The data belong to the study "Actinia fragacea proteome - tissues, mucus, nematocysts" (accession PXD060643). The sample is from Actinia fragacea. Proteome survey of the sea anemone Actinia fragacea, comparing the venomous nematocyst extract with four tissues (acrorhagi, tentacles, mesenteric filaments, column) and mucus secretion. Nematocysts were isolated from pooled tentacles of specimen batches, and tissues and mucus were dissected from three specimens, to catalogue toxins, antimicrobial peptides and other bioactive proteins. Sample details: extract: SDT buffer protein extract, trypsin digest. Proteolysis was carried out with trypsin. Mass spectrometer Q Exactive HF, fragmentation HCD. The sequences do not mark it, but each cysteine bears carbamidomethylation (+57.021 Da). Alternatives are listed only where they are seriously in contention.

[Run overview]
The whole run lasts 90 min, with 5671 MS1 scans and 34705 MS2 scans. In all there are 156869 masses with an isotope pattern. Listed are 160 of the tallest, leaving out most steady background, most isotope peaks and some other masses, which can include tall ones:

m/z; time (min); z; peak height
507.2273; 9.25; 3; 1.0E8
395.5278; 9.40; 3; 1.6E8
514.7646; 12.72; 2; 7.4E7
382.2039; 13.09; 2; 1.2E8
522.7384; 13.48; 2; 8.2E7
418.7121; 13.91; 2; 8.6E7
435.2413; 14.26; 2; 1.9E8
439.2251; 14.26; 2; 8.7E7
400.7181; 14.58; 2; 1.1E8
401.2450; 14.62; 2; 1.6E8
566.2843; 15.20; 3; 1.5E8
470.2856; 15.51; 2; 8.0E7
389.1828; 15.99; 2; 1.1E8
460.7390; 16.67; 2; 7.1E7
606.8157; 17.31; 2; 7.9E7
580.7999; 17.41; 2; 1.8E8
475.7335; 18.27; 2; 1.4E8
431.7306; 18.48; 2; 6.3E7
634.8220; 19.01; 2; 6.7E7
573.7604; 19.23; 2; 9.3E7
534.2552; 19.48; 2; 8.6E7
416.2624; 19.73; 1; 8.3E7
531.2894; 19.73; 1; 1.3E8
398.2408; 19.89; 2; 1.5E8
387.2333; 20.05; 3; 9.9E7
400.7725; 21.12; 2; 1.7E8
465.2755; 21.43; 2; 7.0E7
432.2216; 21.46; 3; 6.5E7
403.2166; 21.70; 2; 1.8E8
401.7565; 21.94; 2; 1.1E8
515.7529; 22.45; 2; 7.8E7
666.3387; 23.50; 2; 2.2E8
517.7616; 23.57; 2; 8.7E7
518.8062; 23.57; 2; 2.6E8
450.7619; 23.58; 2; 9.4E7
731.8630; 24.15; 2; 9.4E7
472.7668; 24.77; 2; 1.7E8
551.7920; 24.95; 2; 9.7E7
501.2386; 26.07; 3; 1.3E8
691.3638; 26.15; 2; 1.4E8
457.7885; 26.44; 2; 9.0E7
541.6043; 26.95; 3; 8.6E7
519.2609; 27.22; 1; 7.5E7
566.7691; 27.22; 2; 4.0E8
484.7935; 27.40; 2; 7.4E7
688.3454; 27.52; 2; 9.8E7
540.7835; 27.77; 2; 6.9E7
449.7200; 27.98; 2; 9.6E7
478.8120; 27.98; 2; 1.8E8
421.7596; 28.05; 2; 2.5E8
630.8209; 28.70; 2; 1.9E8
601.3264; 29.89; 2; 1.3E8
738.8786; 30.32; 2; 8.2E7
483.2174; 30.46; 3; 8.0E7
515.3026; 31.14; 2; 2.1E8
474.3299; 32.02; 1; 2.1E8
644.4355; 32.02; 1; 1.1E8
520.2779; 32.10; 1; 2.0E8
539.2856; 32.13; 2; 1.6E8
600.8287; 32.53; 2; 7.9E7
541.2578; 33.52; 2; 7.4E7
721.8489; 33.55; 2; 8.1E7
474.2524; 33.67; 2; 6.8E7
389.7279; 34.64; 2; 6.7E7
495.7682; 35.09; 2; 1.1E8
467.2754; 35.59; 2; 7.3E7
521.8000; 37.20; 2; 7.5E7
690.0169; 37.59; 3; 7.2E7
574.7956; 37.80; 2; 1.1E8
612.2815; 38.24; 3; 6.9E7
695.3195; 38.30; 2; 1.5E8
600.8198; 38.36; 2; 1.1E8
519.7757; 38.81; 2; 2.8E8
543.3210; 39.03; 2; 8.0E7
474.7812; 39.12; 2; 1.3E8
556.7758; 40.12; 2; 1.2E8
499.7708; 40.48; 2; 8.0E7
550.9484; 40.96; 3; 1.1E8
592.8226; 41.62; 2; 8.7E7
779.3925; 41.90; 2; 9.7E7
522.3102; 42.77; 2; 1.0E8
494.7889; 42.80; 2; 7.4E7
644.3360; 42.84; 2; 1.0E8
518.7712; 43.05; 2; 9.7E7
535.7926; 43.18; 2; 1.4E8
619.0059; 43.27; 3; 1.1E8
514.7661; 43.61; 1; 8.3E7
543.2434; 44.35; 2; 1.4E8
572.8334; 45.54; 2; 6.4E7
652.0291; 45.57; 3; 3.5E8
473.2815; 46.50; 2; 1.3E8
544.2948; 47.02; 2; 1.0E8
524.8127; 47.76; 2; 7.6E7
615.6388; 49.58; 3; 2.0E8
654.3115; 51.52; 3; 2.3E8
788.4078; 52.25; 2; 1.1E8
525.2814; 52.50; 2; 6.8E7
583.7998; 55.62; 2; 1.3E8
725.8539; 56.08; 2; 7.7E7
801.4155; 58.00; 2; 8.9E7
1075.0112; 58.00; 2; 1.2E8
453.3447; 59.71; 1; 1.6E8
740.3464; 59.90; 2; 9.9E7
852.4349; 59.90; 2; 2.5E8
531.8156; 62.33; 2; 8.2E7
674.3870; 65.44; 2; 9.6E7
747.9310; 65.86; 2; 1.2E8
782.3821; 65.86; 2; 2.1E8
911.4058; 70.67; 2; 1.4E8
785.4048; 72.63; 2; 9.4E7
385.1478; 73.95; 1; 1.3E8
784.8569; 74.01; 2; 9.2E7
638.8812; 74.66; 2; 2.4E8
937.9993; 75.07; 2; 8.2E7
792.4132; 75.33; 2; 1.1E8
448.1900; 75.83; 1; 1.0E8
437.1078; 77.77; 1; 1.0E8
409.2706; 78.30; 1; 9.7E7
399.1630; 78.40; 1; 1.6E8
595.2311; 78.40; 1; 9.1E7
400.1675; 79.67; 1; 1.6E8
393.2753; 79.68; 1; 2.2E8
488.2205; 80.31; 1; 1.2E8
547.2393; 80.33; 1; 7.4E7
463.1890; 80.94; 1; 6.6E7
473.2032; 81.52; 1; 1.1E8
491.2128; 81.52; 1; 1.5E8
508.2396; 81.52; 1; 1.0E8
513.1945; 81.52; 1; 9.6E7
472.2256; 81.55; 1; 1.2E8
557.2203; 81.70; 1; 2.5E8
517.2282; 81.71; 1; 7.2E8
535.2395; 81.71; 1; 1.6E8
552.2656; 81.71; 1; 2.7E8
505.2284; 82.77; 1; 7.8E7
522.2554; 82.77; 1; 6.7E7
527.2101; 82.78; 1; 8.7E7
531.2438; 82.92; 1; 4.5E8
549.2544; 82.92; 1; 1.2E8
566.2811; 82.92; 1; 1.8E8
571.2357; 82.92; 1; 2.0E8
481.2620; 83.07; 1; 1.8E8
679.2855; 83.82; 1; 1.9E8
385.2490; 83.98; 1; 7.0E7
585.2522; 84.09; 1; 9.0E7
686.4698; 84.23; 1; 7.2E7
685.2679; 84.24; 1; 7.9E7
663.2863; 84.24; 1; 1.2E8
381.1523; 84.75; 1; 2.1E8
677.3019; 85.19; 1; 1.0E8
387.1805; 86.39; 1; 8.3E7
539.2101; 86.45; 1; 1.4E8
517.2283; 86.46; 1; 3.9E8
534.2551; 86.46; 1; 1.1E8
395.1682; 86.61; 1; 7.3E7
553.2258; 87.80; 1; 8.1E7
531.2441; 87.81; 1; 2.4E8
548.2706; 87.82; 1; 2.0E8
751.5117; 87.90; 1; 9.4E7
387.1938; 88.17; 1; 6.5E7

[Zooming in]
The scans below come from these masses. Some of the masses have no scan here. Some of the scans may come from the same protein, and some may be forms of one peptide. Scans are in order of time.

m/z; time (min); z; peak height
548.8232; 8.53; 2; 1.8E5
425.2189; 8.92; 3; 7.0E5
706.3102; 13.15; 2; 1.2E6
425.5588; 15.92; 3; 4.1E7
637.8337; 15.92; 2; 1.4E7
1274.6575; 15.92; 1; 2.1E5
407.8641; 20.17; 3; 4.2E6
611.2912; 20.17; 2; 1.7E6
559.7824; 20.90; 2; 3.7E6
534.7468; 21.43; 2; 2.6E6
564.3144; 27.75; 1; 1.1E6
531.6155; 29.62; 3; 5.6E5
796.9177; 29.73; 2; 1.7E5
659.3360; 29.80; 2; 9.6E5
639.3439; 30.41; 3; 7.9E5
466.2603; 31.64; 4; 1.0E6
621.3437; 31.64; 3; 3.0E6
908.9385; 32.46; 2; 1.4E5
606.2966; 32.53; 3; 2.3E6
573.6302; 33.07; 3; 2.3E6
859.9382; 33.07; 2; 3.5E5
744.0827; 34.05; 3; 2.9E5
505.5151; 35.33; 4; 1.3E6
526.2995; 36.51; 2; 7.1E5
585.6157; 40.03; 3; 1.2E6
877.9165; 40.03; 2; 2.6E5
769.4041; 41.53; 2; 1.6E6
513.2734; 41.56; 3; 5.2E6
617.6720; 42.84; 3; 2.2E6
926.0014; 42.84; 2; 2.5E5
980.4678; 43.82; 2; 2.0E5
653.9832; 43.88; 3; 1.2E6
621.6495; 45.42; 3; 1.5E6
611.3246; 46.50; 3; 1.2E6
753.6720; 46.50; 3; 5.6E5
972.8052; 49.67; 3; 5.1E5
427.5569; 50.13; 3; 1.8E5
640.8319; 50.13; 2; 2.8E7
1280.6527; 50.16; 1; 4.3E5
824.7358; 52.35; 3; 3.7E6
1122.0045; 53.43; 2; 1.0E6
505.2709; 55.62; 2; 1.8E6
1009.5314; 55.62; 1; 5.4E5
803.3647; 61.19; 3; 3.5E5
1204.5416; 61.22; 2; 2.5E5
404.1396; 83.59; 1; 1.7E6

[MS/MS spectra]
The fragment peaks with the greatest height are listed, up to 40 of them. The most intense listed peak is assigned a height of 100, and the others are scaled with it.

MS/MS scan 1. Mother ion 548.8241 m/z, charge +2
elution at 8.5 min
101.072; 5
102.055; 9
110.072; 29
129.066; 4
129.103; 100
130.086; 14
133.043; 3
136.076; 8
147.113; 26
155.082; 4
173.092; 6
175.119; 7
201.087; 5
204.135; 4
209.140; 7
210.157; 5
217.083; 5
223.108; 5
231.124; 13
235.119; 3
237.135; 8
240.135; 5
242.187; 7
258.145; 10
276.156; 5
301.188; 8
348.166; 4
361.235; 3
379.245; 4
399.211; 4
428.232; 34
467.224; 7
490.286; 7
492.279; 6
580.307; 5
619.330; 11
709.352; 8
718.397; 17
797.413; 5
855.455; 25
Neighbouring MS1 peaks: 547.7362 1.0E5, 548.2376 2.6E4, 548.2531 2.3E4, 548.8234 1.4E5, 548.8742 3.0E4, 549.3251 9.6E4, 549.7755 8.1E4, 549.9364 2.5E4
Ranked matches:
1) LKHVETLEK - near certain, 99%
Peak identities: 147.113 y1, 276.156 y2, 490.286 y4, 619.330 y5, 718.397 y6, 855.455 y7, 428.232 y7^2, 492.279 y8^2, 242.187 b2, 379.245 b3, 129.103 y1-18, 130.086 y1-17, 258.145 y2-18, 237.135 y4-17^2, 361.235 b3-18, 467.224 internal HVET, 102.055 immonium E, 110.072 immonium H

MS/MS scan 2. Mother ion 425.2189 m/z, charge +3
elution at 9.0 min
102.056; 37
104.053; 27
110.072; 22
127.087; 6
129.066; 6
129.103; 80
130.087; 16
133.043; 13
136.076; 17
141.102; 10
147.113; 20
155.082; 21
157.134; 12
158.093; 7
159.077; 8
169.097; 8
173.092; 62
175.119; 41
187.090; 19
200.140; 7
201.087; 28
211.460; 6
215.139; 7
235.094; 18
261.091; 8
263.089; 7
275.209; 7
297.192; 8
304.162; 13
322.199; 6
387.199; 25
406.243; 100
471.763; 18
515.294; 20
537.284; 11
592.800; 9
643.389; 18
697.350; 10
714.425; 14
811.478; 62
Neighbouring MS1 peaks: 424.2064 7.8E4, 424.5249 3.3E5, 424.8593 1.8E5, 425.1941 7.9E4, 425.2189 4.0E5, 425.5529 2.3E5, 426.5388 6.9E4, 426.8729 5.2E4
Ranked matches:
1) AEMMPAKKPDR - near certain, 99%
Peak identities: 175.119 y1, 387.199 y3, 515.294 y4, 643.389 y5, 322.199 y5^2, 714.425 y6, 811.478 y7, 406.243 y7^2, 471.763 y8^2, 537.284 y9^2, 201.087 b2, 158.093 y1-17, 592.800 y10-18^2, 173.092 a2, 141.102 internal PA-28, 169.097 internal PA, 200.140 internal AK, 235.094 internal MM-28, 261.091 internal EM, 263.089 internal MM, 297.192 internal PAK, 102.056 immonium E, 104.053 immonium M

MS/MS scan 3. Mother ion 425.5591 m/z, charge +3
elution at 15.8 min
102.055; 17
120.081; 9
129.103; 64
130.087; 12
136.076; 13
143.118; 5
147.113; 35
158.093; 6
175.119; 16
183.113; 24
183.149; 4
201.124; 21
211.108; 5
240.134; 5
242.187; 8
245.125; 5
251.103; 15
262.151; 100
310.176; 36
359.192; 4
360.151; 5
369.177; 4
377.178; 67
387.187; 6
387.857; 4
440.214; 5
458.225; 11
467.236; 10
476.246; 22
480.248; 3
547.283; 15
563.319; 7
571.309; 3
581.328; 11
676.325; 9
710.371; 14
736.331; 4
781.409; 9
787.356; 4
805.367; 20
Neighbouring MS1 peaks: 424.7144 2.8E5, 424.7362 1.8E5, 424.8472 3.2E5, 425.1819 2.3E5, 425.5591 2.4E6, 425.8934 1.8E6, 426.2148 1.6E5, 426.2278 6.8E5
Ranked matches:
1) EVIKEEAVDSR - near certain, 99%
Peak identities: 175.119 y1, 262.151 y2, 377.178 y3, 476.246 y4, 547.283 y5, 676.325 y6, 805.367 y7, 467.236 y8^2, 158.093 y1-17, 245.125 y2-17, 360.151 y3-17, 787.356 y7-18, 458.225 y8-18^2, 211.108 b2-18, 581.328 b5-18, 710.371 b6-18, 781.409 b7-18, 102.055 a1, 201.124 a2, 242.187 internal IK, 369.177 internal KEE-18, 387.187 internal KEE

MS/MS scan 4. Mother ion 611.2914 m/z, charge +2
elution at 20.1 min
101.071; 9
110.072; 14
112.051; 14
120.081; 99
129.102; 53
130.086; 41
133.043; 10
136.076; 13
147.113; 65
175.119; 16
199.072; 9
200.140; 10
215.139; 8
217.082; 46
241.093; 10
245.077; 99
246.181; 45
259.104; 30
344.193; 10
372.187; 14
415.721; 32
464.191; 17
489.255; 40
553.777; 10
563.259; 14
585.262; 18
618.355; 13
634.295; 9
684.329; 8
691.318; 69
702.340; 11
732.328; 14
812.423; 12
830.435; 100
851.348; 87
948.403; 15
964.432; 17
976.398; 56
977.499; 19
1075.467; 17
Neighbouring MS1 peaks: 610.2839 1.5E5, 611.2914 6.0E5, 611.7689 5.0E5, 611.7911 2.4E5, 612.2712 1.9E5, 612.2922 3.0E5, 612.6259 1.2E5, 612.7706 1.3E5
Ranked matches:
1) DEFPDRSEVK - near certain, 99%
Peak identities: 147.113 y1, 246.181 y2, 618.355 y5, 830.435 y7, 415.721 y7^2, 977.499 y8, 489.255 y8^2, 553.777 y9^2, 245.077 b2, 976.398 b8, 1075.467 b9, 129.102 y1-18, 130.086 y1-17, 812.423 y7-18, 217.082 a2, 948.403 a8, 585.262 internal PDRSE, 684.329 internal PDRSEV, 120.081 immonium F

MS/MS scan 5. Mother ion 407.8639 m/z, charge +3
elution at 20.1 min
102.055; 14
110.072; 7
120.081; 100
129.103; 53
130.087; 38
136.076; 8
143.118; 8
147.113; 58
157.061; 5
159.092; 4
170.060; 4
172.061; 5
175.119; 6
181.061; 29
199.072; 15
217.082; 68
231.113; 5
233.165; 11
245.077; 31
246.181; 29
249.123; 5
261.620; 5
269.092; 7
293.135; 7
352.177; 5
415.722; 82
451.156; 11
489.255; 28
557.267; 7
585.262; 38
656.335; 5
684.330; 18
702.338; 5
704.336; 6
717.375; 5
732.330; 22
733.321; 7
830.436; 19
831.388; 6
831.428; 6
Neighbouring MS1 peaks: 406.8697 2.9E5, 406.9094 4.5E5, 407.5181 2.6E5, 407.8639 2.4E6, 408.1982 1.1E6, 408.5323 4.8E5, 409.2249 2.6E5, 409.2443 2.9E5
Same neutral mass as scan 4, in a different charge state and at about the same time. Recurring here: scan 4's b2, y1, y2, y7, y7^2 and y8^2.
Ranked matches:
1) DEFPDRSEVK - very likely, 85%
Peak identities: 147.113 y1, 246.181 y2, 830.436 y7, 415.722 y7^2, 489.255 y8^2, 245.077 b2, 129.103 y1-18, 130.087 y1-17, 217.082 a2, 585.262 internal PDRSE, 684.330 internal PDRSEV, 102.055 immonium E, 120.081 immonium F

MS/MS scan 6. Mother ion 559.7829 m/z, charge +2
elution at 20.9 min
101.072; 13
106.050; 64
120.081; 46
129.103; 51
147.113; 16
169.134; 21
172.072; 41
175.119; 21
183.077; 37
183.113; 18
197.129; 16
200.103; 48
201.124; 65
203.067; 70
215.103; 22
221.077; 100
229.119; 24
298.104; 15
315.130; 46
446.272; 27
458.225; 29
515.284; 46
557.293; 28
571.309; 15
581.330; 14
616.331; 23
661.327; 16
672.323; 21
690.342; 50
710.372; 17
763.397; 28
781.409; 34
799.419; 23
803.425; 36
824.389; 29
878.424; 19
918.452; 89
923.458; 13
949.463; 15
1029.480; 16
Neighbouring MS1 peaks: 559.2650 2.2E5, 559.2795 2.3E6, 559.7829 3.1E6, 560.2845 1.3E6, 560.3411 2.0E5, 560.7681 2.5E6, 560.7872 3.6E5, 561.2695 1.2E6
Ranked matches:
1) EVIKEEAVDS - very likely, 85%
Peak identities: 106.050 y1, 221.077 y2, 229.119 b2, 799.419 b7, 203.067 y2-18, 581.330 b5-18, 710.372 b6-18, 781.409 b7-18, 201.124 a2, 458.225 internal KEEA

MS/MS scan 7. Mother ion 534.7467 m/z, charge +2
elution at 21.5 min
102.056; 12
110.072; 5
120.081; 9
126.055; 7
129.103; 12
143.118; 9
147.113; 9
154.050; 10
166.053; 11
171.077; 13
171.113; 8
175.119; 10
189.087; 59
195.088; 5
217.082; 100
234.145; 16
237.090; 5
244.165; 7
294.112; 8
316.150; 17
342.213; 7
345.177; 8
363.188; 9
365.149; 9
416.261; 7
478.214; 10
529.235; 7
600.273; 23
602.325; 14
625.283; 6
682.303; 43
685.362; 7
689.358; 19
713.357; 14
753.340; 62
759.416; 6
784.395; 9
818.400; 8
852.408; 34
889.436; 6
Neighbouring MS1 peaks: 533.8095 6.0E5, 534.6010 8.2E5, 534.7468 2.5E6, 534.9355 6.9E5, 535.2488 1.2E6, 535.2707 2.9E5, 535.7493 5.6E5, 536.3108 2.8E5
Ranked matches:
1) SEVAGFDQ[Deamidated]SK - near certain, 99%
Peak identities: 147.113 y1, 234.145 y2, 363.188 y3, 478.214 y4, 625.283 y5, 682.303 y6, 753.340 y7, 852.408 y8, 217.082 b2, 316.150 b3, 129.103 y1-18, 345.177 y3-18, 189.087 a2, 143.118 internal VA-28, 171.113 internal VA, 102.056 immonium E, 120.081 immonium F

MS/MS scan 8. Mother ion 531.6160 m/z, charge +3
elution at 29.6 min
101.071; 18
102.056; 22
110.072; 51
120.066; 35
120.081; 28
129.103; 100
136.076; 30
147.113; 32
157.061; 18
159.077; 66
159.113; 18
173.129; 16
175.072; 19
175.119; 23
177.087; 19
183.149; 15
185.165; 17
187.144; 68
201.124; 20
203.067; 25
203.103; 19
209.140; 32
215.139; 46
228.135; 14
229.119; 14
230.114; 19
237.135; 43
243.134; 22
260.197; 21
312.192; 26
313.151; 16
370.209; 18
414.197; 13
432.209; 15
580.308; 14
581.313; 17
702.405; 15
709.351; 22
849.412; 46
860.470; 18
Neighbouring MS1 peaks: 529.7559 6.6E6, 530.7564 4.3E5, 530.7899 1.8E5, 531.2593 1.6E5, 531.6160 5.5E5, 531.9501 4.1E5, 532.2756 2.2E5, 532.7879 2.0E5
Ranked matches:
1) HVETLEKNPLPSAGT - very likely, 90%
Peak identities: 120.066 y1, 177.087 y2, 432.209 y5, 237.135 b2, 580.308 b5, 709.351 b6, 581.313 b10^2, 102.056 y1-18, 159.077 y2-18, 230.114 y3-18, 414.197 y5-18, 209.140 a2, 313.151 internal PSAG, 110.072 immonium H

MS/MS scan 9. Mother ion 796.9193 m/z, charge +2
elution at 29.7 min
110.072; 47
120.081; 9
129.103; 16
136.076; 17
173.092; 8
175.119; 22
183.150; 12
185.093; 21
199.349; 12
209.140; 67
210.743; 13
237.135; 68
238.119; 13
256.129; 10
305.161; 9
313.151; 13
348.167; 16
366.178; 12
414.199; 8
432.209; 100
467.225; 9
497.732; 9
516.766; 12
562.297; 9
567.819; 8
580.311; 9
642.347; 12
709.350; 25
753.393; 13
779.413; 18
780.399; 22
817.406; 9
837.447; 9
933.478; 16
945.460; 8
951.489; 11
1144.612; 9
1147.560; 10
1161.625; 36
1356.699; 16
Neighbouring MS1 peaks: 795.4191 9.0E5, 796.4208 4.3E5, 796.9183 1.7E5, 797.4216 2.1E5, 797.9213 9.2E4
Same neutral mass as scan 8, in a different charge state and at about the same time. The peaks in common include scan 8's b2, b5, b6 and y5.
Ranked matches:
1) HVETLEKNPLPSAGT - near certain, 99%
Peak identities: 432.209 y5, 642.347 y7, 1356.699 y13, 237.135 b2, 366.178 b3, 467.225 b4, 580.311 b5, 709.350 b6, 837.447 b7, 951.489 b8, 1161.625 b10, 414.199 y5-18, 348.167 b3-18, 562.297 b5-18, 933.478 b8-18, 209.140 a2, 185.093 internal PS, 238.119 internal PSA-18, 256.129 internal PSA, 313.151 internal PSAG, 110.072 immonium H

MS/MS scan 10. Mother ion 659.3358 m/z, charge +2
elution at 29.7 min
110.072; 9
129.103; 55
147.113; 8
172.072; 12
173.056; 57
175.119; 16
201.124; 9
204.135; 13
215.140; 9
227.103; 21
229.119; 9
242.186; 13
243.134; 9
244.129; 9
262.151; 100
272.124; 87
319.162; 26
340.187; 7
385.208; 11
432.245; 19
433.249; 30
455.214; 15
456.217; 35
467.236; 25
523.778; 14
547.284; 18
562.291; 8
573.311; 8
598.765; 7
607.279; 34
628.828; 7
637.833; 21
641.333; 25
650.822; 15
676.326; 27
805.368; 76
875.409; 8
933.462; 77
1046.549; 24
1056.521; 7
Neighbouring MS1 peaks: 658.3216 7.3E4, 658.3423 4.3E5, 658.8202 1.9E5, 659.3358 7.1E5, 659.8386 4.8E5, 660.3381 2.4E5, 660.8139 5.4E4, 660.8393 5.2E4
Compared with scan 3, the neutral mass is about 43.00 Da heavier. Shared peaks include scan 3's y1, y2, y5, y6, y7 and y8^2.
Ranked matches:
1) [Carbamyl]-EVIKEEAVDSR - very likely, 90%
Peak identities: 175.119 y1, 262.151 y2, 547.284 y5, 676.326 y6, 805.368 y7, 933.462 y8, 467.236 y8^2, 1046.549 y9, 523.778 y9^2, 573.311 y10^2, 173.056 b1, 272.124 b2, 385.208 b3, 1056.521 b9, 244.129 a2, 650.822 prec-17^2, 242.186 internal IK

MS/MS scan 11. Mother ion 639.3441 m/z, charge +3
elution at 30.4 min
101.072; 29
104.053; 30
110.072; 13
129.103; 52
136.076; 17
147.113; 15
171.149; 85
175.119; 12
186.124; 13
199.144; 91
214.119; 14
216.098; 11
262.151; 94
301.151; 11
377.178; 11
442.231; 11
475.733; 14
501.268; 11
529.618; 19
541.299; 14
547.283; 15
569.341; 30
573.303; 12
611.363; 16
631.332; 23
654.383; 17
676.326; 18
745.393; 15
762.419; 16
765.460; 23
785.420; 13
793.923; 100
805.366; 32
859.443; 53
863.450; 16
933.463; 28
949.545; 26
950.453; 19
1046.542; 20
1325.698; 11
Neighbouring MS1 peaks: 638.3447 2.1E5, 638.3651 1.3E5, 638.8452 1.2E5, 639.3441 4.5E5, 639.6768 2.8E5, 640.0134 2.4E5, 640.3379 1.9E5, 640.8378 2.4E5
Compared with scan 3, this peptide measures about 641.36 Da heavier. The peaks in common include scan 3's y1, y2, y3, y5, y6 and y7.
Ranked matches:
1) VVMPSKEVIKEEAVDSR - near certain, 99%
Peak identities: 175.119 y1, 262.151 y2, 377.178 y3, 547.283 y5, 676.326 y6, 805.366 y7, 933.463 y8, 1046.542 y9, 573.303 y10^2, 745.393 y13^2, 793.923 y14^2, 529.618 y14^3, 859.443 y15^2, 199.144 b2, 171.149 a2, 442.231 internal PSKE, 541.299 internal PSKEV, 654.383 internal PSKEVI, 104.053 immonium M

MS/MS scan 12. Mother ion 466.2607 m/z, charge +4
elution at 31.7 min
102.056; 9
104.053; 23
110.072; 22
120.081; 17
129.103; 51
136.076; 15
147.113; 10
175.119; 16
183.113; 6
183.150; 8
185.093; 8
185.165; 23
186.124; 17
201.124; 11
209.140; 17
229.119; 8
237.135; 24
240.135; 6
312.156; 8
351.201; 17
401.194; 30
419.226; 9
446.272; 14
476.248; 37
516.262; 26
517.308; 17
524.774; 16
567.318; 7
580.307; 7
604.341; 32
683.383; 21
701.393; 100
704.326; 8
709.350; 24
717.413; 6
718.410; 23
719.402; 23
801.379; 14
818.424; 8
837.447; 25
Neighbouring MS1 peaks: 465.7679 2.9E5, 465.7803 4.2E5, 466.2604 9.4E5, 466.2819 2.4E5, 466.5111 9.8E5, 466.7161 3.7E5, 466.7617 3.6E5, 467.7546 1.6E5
Compared with scan 8, the neutral mass is about 269.19 Da heavier. Recurring here: that scan's b2, b5 and b6. Shifted by that mass: scan 8's y2 to 446.272 (y4 here), y5 to 701.393 (y7 here).
Ranked matches:
1) HVETLEKNPLPSAGTLR - near certain, 99%
Peak identities: 175.119 y1, 446.272 y4, 517.308 y5, 604.341 y6, 701.393 y7, 351.201 y7^2, 237.135 b2, 580.307 b5, 709.350 b6, 837.447 b7, 419.226 b7^2, 476.248 b8^2, 524.774 b9^2, 186.124 y3-18^2, 683.383 y7-18, 516.262 b9-17^2, 209.140 a2, 185.093 internal PS, 201.124 internal VE-28, 229.119 internal VE, 102.056 immonium E, 110.072 immonium H

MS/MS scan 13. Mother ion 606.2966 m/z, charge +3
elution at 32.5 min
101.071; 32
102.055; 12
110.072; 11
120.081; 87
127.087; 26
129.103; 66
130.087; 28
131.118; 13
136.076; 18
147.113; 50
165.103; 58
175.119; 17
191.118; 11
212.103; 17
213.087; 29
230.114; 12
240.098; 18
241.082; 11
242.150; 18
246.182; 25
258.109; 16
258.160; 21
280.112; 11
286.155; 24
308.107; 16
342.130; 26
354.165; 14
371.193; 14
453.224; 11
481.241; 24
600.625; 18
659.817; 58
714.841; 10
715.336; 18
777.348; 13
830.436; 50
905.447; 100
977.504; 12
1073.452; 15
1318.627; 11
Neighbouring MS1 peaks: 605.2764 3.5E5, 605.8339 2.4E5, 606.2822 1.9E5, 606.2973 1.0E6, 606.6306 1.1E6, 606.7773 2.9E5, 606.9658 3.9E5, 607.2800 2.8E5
Compared with scan 5, the neutral mass is about 595.30 Da heavier. Recurring here: that scan's y1, y2 and y7.
Ranked matches:
1) QELQPDEFPDRSEVK - near certain, 99%
Peak identities: 147.113 y1, 246.182 y2, 830.436 y7, 977.504 y8, 1318.627 y11, 659.817 y11^2, 258.109 b2, 371.193 b3, 129.103 y1-18, 130.087 y1-17, 714.841 y12-18^2, 715.336 y12-17^2, 240.098 b2-18, 241.082 b2-17, 354.165 b3-17, 481.241 b4-18, 777.348 b13-18^2, 101.071 a1, 230.114 a2, 600.625 prec-17^3, 213.087 internal PD, 242.150 internal LQ, 342.130 internal PDE, 102.055 immonium E, 120.081 immonium F

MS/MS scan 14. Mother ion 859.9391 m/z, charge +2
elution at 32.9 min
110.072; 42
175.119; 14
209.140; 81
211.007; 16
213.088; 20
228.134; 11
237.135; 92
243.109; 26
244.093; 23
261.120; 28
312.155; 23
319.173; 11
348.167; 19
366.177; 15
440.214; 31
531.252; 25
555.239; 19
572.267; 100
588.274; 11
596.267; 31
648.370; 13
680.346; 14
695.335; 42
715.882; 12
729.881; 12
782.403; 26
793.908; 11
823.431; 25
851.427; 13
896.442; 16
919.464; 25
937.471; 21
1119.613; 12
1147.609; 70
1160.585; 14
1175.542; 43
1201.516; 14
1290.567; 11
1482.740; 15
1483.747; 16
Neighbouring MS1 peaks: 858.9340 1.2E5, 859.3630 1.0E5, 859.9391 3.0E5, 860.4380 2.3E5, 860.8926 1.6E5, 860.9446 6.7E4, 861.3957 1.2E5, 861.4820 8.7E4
Ranked matches:
1) HVETEVKNPLPDVQN - near certain, 99%
Peak identities: 261.120 y2, 572.267 y5, 782.403 y7, 896.442 y8, 1482.740 y13, 237.135 b2, 366.177 b3, 596.267 b5, 695.335 b6, 823.431 b7, 937.471 b8, 1147.609 b10, 680.346 b12^2, 729.881 b13^2, 793.908 b14^2, 243.109 y2-18, 244.093 y2-17, 555.239 y5-17, 348.167 b3-18, 919.464 b8-18, 209.140 a2, 1119.613 a10, 851.427 prec-17^2, 213.088 internal PD, 228.134 internal VQ, 312.155 internal PDV, 440.214 internal PDVQ, 110.072 immonium H, 1483.747 y13 M+1

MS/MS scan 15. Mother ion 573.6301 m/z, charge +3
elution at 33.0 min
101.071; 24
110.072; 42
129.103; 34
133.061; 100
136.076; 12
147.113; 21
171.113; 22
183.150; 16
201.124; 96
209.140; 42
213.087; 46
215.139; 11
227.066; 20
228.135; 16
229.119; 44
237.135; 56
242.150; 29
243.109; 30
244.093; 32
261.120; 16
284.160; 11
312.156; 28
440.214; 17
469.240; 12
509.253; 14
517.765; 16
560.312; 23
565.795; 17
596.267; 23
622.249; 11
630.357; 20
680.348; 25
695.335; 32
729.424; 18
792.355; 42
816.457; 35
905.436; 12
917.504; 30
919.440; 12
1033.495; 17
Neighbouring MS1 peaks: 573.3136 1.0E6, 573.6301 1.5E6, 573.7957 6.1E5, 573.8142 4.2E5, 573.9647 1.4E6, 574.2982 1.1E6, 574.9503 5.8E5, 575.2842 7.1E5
The same neutral mass as scan 14, at another charge and at about the same time. Shared peaks include that scan's b2, b5, b6, b12^2 and y2.
Ranked matches:
1) HVETEVKNPLPDVQN - near certain, 99%
Peak identities: 133.061 y1, 261.120 y2, 237.135 b2, 596.267 b5, 695.335 b6, 469.240 b8^2, 517.765 b9^2, 680.348 b12^2, 243.109 y2-18, 244.093 y2-17, 509.253 b9-17^2, 565.795 b10-17^2, 209.140 a2, 312.156 internal PDV, 440.214 internal PDVQ, 101.071 immonium Q, 110.072 immonium H

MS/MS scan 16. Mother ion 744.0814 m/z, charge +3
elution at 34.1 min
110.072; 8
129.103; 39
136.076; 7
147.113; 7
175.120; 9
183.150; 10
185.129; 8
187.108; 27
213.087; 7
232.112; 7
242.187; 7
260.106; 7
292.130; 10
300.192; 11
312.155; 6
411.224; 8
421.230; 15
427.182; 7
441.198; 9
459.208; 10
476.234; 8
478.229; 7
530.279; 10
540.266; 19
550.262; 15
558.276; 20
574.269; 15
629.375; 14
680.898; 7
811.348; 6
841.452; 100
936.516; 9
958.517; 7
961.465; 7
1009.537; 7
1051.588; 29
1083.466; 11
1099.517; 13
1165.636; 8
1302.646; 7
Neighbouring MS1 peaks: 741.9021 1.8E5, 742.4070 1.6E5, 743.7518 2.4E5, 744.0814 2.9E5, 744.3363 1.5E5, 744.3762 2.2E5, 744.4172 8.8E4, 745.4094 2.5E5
Ranked matches:
1) LKHVETEVKNPLPDVQNIR isolated at M+1 - likely, 70%
2) LKHVETEVKN[Deamidated]PLPDVQNIR - long shot, 10%
The 1 Da shift has two readings: isotope or deamidation.
Peak identities (first sequence): 175.120 y1, 629.375 y5, 841.452 y7, 421.230 y7^2, 1051.588 y9, 1165.636 y10, 242.187 b2, 936.516 b8, 312.155 internal PDV, 459.208 internal VETE, 110.072 immonium H

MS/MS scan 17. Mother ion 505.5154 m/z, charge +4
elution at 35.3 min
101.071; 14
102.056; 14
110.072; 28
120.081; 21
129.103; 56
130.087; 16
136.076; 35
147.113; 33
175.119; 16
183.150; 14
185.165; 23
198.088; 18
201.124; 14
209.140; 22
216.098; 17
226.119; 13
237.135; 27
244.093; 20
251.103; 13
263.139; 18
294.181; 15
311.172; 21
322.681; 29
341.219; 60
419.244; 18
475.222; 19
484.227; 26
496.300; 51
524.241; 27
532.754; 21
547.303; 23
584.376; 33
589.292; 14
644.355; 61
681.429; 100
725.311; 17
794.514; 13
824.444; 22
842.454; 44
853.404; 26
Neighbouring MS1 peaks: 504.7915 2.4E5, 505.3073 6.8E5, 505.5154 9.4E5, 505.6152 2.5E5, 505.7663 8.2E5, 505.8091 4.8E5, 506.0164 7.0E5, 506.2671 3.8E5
Ranked matches:
1) HVETEEKNPLPTPQMLR - near certain, 99%
Peak identities: 175.119 y1, 419.244 y3, 547.303 y4, 644.355 y5, 322.681 y5^2, 842.454 y7, 237.135 b2, 725.311 b6, 853.404 b7, 484.227 b8^2, 532.754 b9^2, 589.292 b10^2, 824.444 y7-18, 475.222 b8-18^2, 524.241 b9-17^2, 209.140 a2, 226.119 internal PQ, 101.071 immonium Q, 102.056 immonium E, 110.072 immonium H

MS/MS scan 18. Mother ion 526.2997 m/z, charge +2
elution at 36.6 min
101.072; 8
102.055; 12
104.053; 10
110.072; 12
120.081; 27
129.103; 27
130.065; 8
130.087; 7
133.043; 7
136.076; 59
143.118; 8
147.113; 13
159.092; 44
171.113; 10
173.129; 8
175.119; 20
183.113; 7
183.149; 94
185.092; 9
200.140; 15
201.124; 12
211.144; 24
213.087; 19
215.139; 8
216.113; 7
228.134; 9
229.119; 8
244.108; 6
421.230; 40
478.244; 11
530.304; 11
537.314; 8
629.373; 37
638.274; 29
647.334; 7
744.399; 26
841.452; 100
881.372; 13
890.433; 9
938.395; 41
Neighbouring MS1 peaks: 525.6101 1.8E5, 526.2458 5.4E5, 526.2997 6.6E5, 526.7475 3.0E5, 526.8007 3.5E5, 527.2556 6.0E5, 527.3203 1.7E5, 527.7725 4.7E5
Ranked matches:
1) PLPDVQNIR - near certain, 99%
Peak identities: 175.119 y1, 530.304 y4, 629.373 y5, 744.399 y6, 841.452 y7, 421.230 y7^2, 211.144 b2, 183.149 a2, 185.092 internal PD-28, 200.140 internal VQ-28, 213.087 internal PD, 228.134 internal VQ, 101.072 immonium Q

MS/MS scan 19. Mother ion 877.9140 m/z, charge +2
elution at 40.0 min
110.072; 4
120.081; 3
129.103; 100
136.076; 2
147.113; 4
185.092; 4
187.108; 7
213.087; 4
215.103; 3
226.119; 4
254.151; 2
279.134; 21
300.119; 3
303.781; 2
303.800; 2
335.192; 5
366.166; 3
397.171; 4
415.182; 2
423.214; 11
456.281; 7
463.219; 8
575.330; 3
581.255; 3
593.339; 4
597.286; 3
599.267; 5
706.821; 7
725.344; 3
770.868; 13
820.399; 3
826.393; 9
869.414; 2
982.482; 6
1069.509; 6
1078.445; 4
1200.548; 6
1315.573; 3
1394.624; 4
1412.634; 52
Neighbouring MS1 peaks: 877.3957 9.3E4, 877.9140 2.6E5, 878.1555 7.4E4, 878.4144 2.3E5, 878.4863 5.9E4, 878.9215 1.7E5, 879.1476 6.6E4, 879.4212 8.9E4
Ranked matches:
1) DVKPDMSGVTQFDSTK - near certain, 99%
Peak identities: 147.113 y1, 335.192 y3, 597.286 y5, 725.344 y6, 826.393 y7, 982.482 y9, 1069.509 y10, 1200.548 y11, 1315.573 y12, 1412.634 y13, 706.821 y13^2, 770.868 y14^2, 820.399 y15^2, 215.103 b2, 129.103 y1-18, 1394.624 y13-18, 187.108 a2, 185.092 internal PD-28, 213.087 internal PD, 120.081 immonium F

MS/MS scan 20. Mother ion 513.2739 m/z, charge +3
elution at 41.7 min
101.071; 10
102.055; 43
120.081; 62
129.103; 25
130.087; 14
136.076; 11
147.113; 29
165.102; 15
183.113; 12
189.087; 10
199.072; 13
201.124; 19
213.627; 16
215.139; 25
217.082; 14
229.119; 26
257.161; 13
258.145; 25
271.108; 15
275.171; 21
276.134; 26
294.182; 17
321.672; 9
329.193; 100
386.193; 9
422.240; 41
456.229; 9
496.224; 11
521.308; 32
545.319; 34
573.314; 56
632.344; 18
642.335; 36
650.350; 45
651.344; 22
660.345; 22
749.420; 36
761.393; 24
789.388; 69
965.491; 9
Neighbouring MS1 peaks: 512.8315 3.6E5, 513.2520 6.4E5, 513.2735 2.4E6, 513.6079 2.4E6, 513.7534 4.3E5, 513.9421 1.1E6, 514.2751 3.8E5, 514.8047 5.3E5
Ranked matches:
1) RTAPFSEVEVFQK - near certain, 99%
Peak identities: 147.113 y1, 275.171 y2, 422.240 y3, 521.308 y4, 650.350 y5, 749.420 y6, 965.491 y8, 329.193 b3, 165.102 b3^2, 213.627 b4^2, 573.314 b5, 660.345 b6, 789.388 b7, 129.103 y1-18, 130.087 y1-17, 257.161 y2-18, 258.145 y2-17, 632.344 y5-18, 642.335 b6-18, 321.672 b6-18^2, 386.193 b7-18^2, 545.319 a5, 761.393 a7, 189.087 internal SE-28, 199.072 internal SE-18, 201.124 internal EV-28, 217.082 internal SE, 229.119 internal EV, 276.134 internal FQ, 101.071 immonium Q, 102.055 immonium E, 120.081 immonium F

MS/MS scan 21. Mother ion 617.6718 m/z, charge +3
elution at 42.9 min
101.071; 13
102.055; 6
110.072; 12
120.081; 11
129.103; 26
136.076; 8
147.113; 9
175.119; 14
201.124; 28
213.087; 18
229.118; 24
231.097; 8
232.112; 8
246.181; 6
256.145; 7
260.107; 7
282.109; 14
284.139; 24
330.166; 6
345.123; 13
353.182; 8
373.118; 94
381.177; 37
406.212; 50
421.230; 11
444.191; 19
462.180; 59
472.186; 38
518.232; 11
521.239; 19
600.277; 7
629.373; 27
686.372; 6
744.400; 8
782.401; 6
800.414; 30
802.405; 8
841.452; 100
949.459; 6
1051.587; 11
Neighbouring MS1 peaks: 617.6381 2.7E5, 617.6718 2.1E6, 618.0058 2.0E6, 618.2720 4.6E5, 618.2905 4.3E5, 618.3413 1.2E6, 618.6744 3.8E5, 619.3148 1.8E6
Compared with scan 18, this peptide measures about 799.41 Da heavier. Shared peaks include scan 18's y1, y5, y6, y7 and y7^2.
Ranked matches:
1) VETEVKNPLPDVQNIR - near certain, 99%
Peak identities: 175.119 y1, 629.373 y5, 744.400 y6, 841.452 y7, 421.230 y7^2, 1051.587 y9, 229.118 b2, 330.166 b3, 686.372 b6, 800.414 b7, 782.401 b14^2, 201.124 a2, 101.071 immonium Q, 102.055 immonium E

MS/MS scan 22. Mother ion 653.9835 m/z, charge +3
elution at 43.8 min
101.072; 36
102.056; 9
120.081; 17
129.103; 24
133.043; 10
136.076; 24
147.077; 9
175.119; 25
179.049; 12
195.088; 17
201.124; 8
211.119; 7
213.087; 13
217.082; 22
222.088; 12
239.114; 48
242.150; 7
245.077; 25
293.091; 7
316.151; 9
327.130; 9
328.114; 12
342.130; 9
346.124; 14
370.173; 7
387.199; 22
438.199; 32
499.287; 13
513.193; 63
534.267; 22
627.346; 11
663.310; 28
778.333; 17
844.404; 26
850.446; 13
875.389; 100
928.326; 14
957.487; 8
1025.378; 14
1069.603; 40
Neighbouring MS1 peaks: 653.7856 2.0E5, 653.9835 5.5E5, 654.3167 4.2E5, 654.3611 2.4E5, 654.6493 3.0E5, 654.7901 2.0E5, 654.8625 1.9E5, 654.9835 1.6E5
Ranked matches:
1) DETIKQELQPDEFPDR - near certain, 99%
Peak identities: 175.119 y1, 387.199 y3, 534.267 y4, 663.310 y5, 778.333 y6, 875.389 y7, 438.199 y7^2, 245.077 b2, 346.124 b3, 844.404 b7, 957.487 b8, 370.173 y3-17, 328.114 b3-18, 217.082 a2, 213.087 internal PD, 242.150 internal LQ, 342.130 internal PDE, 499.287 internal IKQE, 101.072 immonium Q, 102.056 immonium E, 120.081 immonium F

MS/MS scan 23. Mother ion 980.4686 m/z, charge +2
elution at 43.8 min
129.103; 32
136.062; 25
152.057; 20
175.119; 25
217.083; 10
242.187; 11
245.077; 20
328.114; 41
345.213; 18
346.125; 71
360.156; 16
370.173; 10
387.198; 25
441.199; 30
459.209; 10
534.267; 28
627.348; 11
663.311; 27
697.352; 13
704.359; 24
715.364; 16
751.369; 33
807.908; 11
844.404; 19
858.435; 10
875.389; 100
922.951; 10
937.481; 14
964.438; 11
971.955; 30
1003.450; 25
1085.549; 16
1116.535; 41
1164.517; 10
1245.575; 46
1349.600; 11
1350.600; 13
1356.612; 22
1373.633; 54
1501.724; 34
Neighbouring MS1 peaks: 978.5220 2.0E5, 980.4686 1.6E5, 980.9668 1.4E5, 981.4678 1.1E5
Same neutral mass as scan 22, at another charge and at about the same time. Shared peaks include scan 22's b2, b3, b7, y1, y3, y4, y5 and y7.
Ranked matches:
1) DETIKQELQPDEFPDR - near certain, 99%
Peak identities: 175.119 y1, 387.198 y3, 534.267 y4, 663.311 y5, 875.389 y7, 1003.450 y8, 1116.535 y9, 1245.575 y10, 1373.633 y11, 1501.724 y12, 751.369 y12^2, 807.908 y13^2, 858.435 y14^2, 922.951 y15^2, 245.077 b2, 346.125 b3, 459.209 b4, 715.364 b6, 844.404 b7, 1085.549 b9, 370.173 y3-17, 1356.612 y11-17, 328.114 b3-18, 441.199 b4-18, 697.352 b6-18, 217.083 a2, 971.955 prec-17^2, 242.187 internal IK, 360.156 internal FPD

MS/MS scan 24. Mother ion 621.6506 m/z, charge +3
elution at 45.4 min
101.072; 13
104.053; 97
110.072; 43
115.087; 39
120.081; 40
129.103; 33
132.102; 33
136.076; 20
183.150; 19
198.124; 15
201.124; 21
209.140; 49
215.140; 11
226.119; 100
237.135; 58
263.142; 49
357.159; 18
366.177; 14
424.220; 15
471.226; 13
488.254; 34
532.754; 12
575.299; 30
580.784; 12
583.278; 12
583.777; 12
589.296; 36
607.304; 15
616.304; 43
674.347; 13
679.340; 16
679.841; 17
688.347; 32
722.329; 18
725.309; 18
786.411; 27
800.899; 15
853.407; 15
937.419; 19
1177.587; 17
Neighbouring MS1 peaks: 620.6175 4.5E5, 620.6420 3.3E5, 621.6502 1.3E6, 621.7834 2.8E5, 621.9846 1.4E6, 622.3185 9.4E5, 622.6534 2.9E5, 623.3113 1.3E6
Compared with scan 17, this peptide measures about 156.10 Da lighter. The peaks in common include that scan's b2, b6, b7 and b9^2. Moved by the same mass: scan 17's y3 to 263.142 (y2 here), y5 to 488.254 (y4 here).
Ranked matches:
1) HVETEEKNPLPTPQML - near certain, 99%
Peak identities: 132.102 y1, 263.142 y2, 488.254 y4, 589.296 y5, 237.135 b2, 366.177 b3, 725.309 b6, 853.407 b7, 532.754 b9^2, 1177.587 b10, 688.347 b12^2, 800.899 b14^2, 471.226 y4-17, 580.784 b10-17^2, 679.340 b12-18^2, 679.841 b12-17^2, 209.140 a2, 198.124 internal PQ-28, 226.119 internal PQ, 357.159 internal PQM, 424.220 internal PTPQ, 101.072 immonium Q, 104.053 immonium M, 110.072 immonium H

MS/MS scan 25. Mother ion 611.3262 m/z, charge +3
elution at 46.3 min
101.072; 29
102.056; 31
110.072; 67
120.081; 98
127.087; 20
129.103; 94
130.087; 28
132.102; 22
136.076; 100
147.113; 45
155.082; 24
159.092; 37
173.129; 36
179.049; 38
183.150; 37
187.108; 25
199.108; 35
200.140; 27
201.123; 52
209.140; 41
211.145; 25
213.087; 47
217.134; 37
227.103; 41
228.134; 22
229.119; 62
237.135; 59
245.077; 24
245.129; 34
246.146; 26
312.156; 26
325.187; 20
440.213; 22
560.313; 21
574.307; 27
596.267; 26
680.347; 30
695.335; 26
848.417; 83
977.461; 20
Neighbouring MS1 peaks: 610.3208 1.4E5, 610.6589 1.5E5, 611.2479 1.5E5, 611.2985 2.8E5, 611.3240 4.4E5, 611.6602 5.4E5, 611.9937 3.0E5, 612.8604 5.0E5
Compared with scan 15, this peptide measures about 113.09 Da heavier. Recurring here: that scan's b2, b5, b6 and b12^2. Shifted by that mass, divided by the ion's charge: scan 15's b9^2 to 574.307 (b10^2 here), y1 to 246.146 (y2 here).
Ranked matches:
1) HVETEVKNPLPDVQNI - very likely, 90%
Peak identities: 132.102 y1, 246.146 y2, 237.135 b2, 596.267 b5, 695.335 b6, 574.307 b10^2, 680.347 b12^2, 228.134 y2-18, 229.119 y2-17, 560.313 y10-18^2, 209.140 a2, 312.156 internal PDV, 325.187 internal NPL, 440.213 internal PDVQ, 101.072 immonium Q, 102.056 immonium E, 110.072 immonium H

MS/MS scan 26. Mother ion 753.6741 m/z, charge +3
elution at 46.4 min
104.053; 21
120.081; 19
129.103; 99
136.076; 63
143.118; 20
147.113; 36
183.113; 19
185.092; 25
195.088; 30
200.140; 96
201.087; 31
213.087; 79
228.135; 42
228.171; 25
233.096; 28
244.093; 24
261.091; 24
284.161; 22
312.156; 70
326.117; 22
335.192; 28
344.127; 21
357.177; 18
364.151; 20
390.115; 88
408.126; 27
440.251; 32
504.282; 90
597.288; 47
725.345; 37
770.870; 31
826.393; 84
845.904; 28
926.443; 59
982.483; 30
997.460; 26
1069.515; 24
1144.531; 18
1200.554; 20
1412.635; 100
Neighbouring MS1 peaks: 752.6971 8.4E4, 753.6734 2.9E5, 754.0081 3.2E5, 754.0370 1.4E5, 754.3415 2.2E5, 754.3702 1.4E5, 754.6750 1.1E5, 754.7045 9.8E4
Compared with scan 19, this peptide measures about 504.19 Da heavier. Recurring here: scan 19's y5, y6, y7, y9, y10, y11, y13 and y14^2.
Ranked matches:
1) EMM[Oxidation]PDVKPDMSGVTQFDSTK - near certain, 98%
Peak identities: 147.113 y1, 335.192 y3, 597.288 y5, 725.345 y6, 826.393 y7, 982.483 y9, 1069.515 y10, 1200.554 y11, 1412.635 y13, 770.870 y14^2, 926.443 y17^2, 261.091 b2, 408.126 b3, 129.103 y1-18, 344.127 b3-64, 390.115 b3-18, 233.096 a2, 185.092 internal PD-28, 213.087 internal PD, 228.171 internal VK, 312.156 internal PDV, 440.251 internal PDVK, 104.053 immonium M, 120.081 immonium F

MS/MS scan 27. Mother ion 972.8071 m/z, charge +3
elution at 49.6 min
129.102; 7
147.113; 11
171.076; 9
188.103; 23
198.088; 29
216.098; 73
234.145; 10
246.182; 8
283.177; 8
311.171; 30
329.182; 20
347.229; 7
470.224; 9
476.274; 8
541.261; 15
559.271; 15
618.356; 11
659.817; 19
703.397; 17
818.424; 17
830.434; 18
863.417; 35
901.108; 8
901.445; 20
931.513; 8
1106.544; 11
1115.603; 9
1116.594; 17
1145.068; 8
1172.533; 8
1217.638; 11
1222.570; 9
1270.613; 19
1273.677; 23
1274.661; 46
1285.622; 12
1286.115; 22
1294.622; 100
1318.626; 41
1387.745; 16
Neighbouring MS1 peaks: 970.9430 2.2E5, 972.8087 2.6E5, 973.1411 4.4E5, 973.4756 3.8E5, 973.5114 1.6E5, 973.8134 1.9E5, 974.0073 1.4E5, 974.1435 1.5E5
Ranked matches:
1) NTLPSDETIKQELQ[Deamidated]PDEFPDRSEVK - toss-up, 45%
2) NTLPSDETIKQ[Deamidated]ELQPDEFPDRSEVK - toss-up, 40%
Positional isomers that this scan does not fully resolve.
Peak identities (first sequence): 147.113 y1, 246.182 y2, 618.356 y5, 830.434 y7, 1106.544 y9, 1318.626 y11, 659.817 y11^2, 1145.068 y19^2, 1294.622 y22^2, 863.417 y22^3, 901.108 y23^3, 216.098 b2, 329.182 b3, 129.102 y1-18, 1285.622 y22-18^2, 1286.115 y22-17^2, 198.088 b2-18, 311.171 b3-18, 188.103 a2, 901.445 y23^3 M+1

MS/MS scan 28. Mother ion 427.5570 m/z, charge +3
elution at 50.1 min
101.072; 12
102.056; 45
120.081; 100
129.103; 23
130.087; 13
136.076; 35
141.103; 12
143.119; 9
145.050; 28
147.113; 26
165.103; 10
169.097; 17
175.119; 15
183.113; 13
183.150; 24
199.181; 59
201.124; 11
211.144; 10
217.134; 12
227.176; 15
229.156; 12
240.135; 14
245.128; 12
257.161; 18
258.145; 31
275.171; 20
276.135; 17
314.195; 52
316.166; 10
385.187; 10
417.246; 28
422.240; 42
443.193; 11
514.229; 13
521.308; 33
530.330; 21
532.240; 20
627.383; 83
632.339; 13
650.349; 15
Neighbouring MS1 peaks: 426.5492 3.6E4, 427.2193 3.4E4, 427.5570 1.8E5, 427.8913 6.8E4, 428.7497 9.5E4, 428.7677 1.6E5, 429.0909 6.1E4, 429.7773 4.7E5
Relative to scan 20, this peptide measures about 257.15 Da lighter. The peaks in common include that scan's y1, y2, y3, y4 and y5. Shifted by that mass: scan 20's b5 to 316.166 (b3 here), b7 to 532.240 (b5 here).
Ranked matches:
1) APFSEVEVFQK - near certain, 99%
Peak identities: 147.113 y1, 275.171 y2, 422.240 y3, 521.308 y4, 650.349 y5, 169.097 b2, 316.166 b3, 532.240 b5, 129.103 y1-18, 130.087 y1-17, 257.161 y2-18, 258.145 y2-17, 632.339 y5-18, 385.187 b4-18, 514.229 b5-18, 141.103 a2, 101.072 immonium Q, 102.056 immonium E, 120.081 immonium F

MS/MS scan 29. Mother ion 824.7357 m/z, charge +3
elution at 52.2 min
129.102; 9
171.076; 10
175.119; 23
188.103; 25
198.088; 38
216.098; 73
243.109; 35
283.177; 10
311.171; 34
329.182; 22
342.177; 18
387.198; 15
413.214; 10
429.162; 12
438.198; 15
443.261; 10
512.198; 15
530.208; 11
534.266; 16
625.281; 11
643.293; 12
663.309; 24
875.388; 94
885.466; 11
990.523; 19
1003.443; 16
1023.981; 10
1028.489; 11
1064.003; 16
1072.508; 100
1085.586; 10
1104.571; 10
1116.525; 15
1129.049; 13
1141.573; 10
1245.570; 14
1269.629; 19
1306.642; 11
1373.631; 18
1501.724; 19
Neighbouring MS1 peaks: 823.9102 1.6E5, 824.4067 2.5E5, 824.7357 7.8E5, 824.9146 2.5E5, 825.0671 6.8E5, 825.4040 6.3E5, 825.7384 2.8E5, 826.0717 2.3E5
Relative to scan 22, this peptide measures about 512.26 Da heavier. Recurring here: that scan's y1, y3, y4, y5, y7 and y7^2.
Ranked matches:
1) NTLPSDETIKQELQPDEFPDR - near certain, 99%
Peak identities: 175.119 y1, 387.198 y3, 534.266 y4, 663.309 y5, 875.388 y7, 438.198 y7^2, 1003.443 y8, 1116.525 y9, 1245.570 y10, 1373.631 y11, 1501.724 y12, 1023.981 y17^2, 1072.508 y18^2, 1129.049 y19^2, 216.098 b2, 329.182 b3, 1064.003 y18-17^2, 198.088 b2-18, 311.171 b3-18, 188.103 a2, 429.162 internal PSDE, 530.208 internal PSDET, 643.293 internal PSDETI

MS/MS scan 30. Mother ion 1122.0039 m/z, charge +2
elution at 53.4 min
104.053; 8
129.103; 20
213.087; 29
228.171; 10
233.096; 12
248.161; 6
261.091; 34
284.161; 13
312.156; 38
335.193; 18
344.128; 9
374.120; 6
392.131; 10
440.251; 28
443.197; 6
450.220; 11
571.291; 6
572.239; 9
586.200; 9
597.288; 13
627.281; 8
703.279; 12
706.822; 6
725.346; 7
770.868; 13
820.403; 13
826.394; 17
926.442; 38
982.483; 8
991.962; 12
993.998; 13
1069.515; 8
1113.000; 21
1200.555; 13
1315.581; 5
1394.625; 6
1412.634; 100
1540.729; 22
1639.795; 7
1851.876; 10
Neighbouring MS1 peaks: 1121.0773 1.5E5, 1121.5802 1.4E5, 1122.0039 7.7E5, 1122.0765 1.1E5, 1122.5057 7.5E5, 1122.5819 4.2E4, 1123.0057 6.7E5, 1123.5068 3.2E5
Against scan 26, the neutral mass is about 16.01 Da lighter. The peaks in common include scan 26's y6, y7, y9, y10, y11, y13, y14^2 and y17^2.
Ranked matches:
1) EMMPDVKPDMSGVTQFDSTK - near certain, 99%
Peak identities: 248.161 y2, 335.193 y3, 450.220 y4, 597.288 y5, 725.346 y6, 826.394 y7, 982.483 y9, 1069.515 y10, 1200.555 y11, 1315.581 y12, 1412.634 y13, 706.822 y13^2, 1540.729 y14, 770.868 y14^2, 1639.795 y15, 820.403 y15^2, 1851.876 y17, 926.442 y17^2, 991.962 y18^2, 261.091 b2, 392.131 b3, 703.279 b6, 129.103 y1-18, 1394.625 y13-18, 374.120 b3-18, 586.200 b5-18, 233.096 a2, 1113.000 prec-18^2, 213.087 internal PD, 228.171 internal VK, 312.156 internal PDV, 344.128 internal MPD, 440.251 internal PDVK, 443.197 internal MPDV, 104.053 immonium M

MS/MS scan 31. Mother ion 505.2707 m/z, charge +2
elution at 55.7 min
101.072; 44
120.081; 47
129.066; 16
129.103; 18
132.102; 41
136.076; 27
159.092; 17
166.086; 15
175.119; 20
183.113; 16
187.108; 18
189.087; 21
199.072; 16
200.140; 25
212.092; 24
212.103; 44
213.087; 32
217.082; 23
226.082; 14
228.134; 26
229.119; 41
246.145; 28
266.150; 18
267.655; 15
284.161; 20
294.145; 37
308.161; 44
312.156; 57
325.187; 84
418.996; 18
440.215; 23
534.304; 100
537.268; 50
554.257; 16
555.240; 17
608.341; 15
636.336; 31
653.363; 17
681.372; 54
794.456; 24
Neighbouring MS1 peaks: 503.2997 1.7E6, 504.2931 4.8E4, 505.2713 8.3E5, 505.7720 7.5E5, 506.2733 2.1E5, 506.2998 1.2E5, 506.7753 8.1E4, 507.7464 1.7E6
Ranked matches:
1) NPLPDVQNI - near certain, 99%
Peak identities: 132.102 y1, 246.145 y2, 212.103 b2, 325.187 b3, 537.268 b5, 636.336 b6, 228.134 y2-18, 229.119 y2-17, 308.161 b3-17, 608.341 a6, 312.156 internal PDV, 440.215 internal PDVQ, 554.257 internal PDVQN, 101.072 immonium Q

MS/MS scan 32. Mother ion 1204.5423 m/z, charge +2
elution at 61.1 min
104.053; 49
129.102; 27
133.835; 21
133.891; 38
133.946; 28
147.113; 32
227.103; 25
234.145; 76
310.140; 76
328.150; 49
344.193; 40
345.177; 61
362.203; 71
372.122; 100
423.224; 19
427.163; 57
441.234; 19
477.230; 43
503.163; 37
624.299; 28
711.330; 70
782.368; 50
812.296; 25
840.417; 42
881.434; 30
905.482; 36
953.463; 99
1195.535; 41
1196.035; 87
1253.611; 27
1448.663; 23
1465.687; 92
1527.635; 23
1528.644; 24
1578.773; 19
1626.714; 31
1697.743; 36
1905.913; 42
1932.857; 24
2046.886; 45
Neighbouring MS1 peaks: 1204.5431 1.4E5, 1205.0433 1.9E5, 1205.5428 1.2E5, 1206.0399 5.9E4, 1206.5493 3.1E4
Ranked matches:
1) [Gln->pyro-Glu]-QEMMPETLPDRSEVASFDQSK - near certain, 99%
Peak identities: 147.113 y1, 234.145 y2, 362.203 y3, 477.230 y4, 624.299 y5, 711.330 y6, 782.368 y7, 881.434 y8, 1253.611 y11, 1465.687 y13, 1578.773 y14, 840.417 y15^2, 1905.913 y17, 953.463 y17^2, 372.122 b3, 503.163 b4, 1527.635 b13, 1626.714 b14, 1697.743 b15, 2046.886 b18, 129.102 y1-18, 344.193 y3-18, 345.177 y3-17, 1448.663 y13-17, 812.296 b7-18, 1195.535 prec-18^2, 1196.035 prec-17^2, 227.103 internal PE, 310.140 internal PET-18, 328.150 internal PET, 441.234 internal PETL, 104.053 immonium M, 1528.644 b13 M+1

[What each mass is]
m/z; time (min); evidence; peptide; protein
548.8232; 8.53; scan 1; LKHVETLEK; Microtubule-associated protein futsch-like (A0A6P8ICI1)
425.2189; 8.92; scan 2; AEMMPAKKPDR; Microtubule-associated protein futsch-like (A0A6P8ICI1)
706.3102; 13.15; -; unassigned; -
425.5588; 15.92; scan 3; EVIKEEAVDSR; Microtubule-associated protein futsch-like (A0A6P8ICI1)
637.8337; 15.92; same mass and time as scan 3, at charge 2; EVIKEEAVDSR; Microtubule-associated protein futsch-like (A0A6P8ICI1)
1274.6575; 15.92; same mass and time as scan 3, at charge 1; EVIKEEAVDSR; Microtubule-associated protein futsch-like (A0A6P8ICI1)
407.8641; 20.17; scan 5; DEFPDRSEVK; Microtubule-associated protein futsch-like (A0A6P8ICI1)
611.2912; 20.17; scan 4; DEFPDRSEVK; Microtubule-associated protein futsch-like (A0A6P8ICI1)
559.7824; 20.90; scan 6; EVIKEEAVDS; Microtubule-associated protein futsch-like (A0A6P8ICI1)
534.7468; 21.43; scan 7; SEVAGFDQ[Deamidated]SK; Microtubule-associated protein futsch-like (A0A6P8ICI1)
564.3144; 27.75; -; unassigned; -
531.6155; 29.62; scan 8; HVETLEKNPLPSAGT; Microtubule-associated protein futsch-like (A0A6P8ICI1)
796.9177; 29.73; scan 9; HVETLEKNPLPSAGT; Microtubule-associated protein futsch-like (A0A6P8ICI1)
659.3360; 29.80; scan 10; [Carbamyl]-EVIKEEAVDSR; Microtubule-associated protein futsch-like (A0A6P8ICI1)
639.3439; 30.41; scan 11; VVMPSKEVIKEEAVDSR; Microtubule-associated protein futsch-like (A0A6P8ICI1)
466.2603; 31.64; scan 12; HVETLEKNPLPSAGTLR; Microtubule-associated protein futsch-like (A0A6P8ICI1)
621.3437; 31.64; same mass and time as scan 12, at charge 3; HVETLEKNPLPSAGTLR; Microtubule-associated protein futsch-like (A0A6P8ICI1)
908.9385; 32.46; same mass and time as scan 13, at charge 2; QELQPDEFPDRSEVK; Microtubule-associated protein futsch-like (A0A6P8ICI1)
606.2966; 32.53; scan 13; QELQPDEFPDRSEVK; Microtubule-associated protein futsch-like (A0A6P8ICI1)
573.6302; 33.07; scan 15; HVETEVKNPLPDVQN; Microtubule-associated protein futsch-like (A0A6P8ICI1)
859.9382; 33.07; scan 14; HVETEVKNPLPDVQN; Microtubule-associated protein futsch-like (A0A6P8ICI1)
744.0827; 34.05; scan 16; LKHVETEVKNPLPDVQNIR isolated at M+1 (uncertain); Microtubule-associated protein futsch-like (A0A6P8ICI1), if the peptide is right
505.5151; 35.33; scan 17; HVETEEKNPLPTPQMLR; Microtubule-associated protein futsch-like (A0A6P8ICI1)
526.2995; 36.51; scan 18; PLPDVQNIR; Microtubule-associated protein futsch-like (A0A6P8ICI1)
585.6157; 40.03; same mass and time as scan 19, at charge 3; DVKPDMSGVTQFDSTK; Microtubule-associated protein futsch-like (A0A6P8ICI1)
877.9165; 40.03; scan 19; DVKPDMSGVTQFDSTK; Microtubule-associated protein futsch-like (A0A6P8ICI1)
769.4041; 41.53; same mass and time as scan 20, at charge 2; RTAPFSEVEVFQK; Microtubule-associated protein futsch-like (A0A6P8ICI1)
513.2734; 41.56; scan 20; RTAPFSEVEVFQK; Microtubule-associated protein futsch-like (A0A6P8ICI1)
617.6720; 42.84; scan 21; VETEVKNPLPDVQNIR; Microtubule-associated protein futsch-like (A0A6P8ICI1)
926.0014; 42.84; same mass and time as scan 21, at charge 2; VETEVKNPLPDVQNIR; Microtubule-associated protein futsch-like (A0A6P8ICI1)
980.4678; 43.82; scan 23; DETIKQELQPDEFPDR; Microtubule-associated protein futsch-like (A0A6P8ICI1)
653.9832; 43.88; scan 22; DETIKQELQPDEFPDR; Microtubule-associated protein futsch-like (A0A6P8ICI1)
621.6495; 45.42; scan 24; HVETEEKNPLPTPQML; Microtubule-associated protein futsch-like (A0A6P8ICI1)
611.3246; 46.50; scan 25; HVETEVKNPLPDVQNI; Microtubule-associated protein futsch-like (A0A6P8ICI1)
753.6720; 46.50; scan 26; EMM[Oxidation]PDVKPDMSGVTQFDSTK; Microtubule-associated protein futsch-like (A0A6P8ICI1)
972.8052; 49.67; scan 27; NTLPSDETIKQELQ[Deamidated]PDEFPDRSEVK (site uncertain); Microtubule-associated protein futsch-like (A0A6P8ICI1)
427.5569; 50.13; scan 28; APFSEVEVFQK; Microtubule-associated protein futsch-like (A0A6P8ICI1)
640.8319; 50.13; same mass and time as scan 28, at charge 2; APFSEVEVFQK; Microtubule-associated protein futsch-like (A0A6P8ICI1)
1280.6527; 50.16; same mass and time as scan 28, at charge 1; APFSEVEVFQK; Microtubule-associated protein futsch-like (A0A6P8ICI1)
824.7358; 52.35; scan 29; NTLPSDETIKQELQPDEFPDR; Microtubule-associated protein futsch-like (A0A6P8ICI1)
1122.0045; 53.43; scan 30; EMMPDVKPDMSGVTQFDSTK; Microtubule-associated protein futsch-like (A0A6P8ICI1)
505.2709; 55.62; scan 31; NPLPDVQNI; Microtubule-associated protein futsch-like (A0A6P8ICI1)
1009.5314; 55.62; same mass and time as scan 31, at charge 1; NPLPDVQNI; Microtubule-associated protein futsch-like (A0A6P8ICI1)
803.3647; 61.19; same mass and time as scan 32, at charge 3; [Gln->pyro-Glu]-QEMMPETLPDRSEVASFDQSK; Microtubule-associated protein futsch-like (A0A6P8ICI1)
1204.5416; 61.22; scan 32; [Gln->pyro-Glu]-QEMMPETLPDRSEVASFDQSK; Microtubule-associated protein futsch-like (A0A6P8ICI1)
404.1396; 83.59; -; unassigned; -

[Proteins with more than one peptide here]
- Scans 1, 2, 3, 4, 5, 6, 7, 8, 9, 10, 11, 12, 13, 14, 15, 17, 18, 19, 20, 21, 22, 23, 24, 25, 26, 27, 28, 29, 30, 31 and 32: 25 peptides of Microtubule-associated protein futsch-like (LOC116298974, A0A6P8ICI1, Actinia tenebrosa). These scans cover residues 28-52, 81-93, 98-114, 116-135, 145-161, 174-211 and 248-287 of its 348 residues. Scan 16 may belong here too.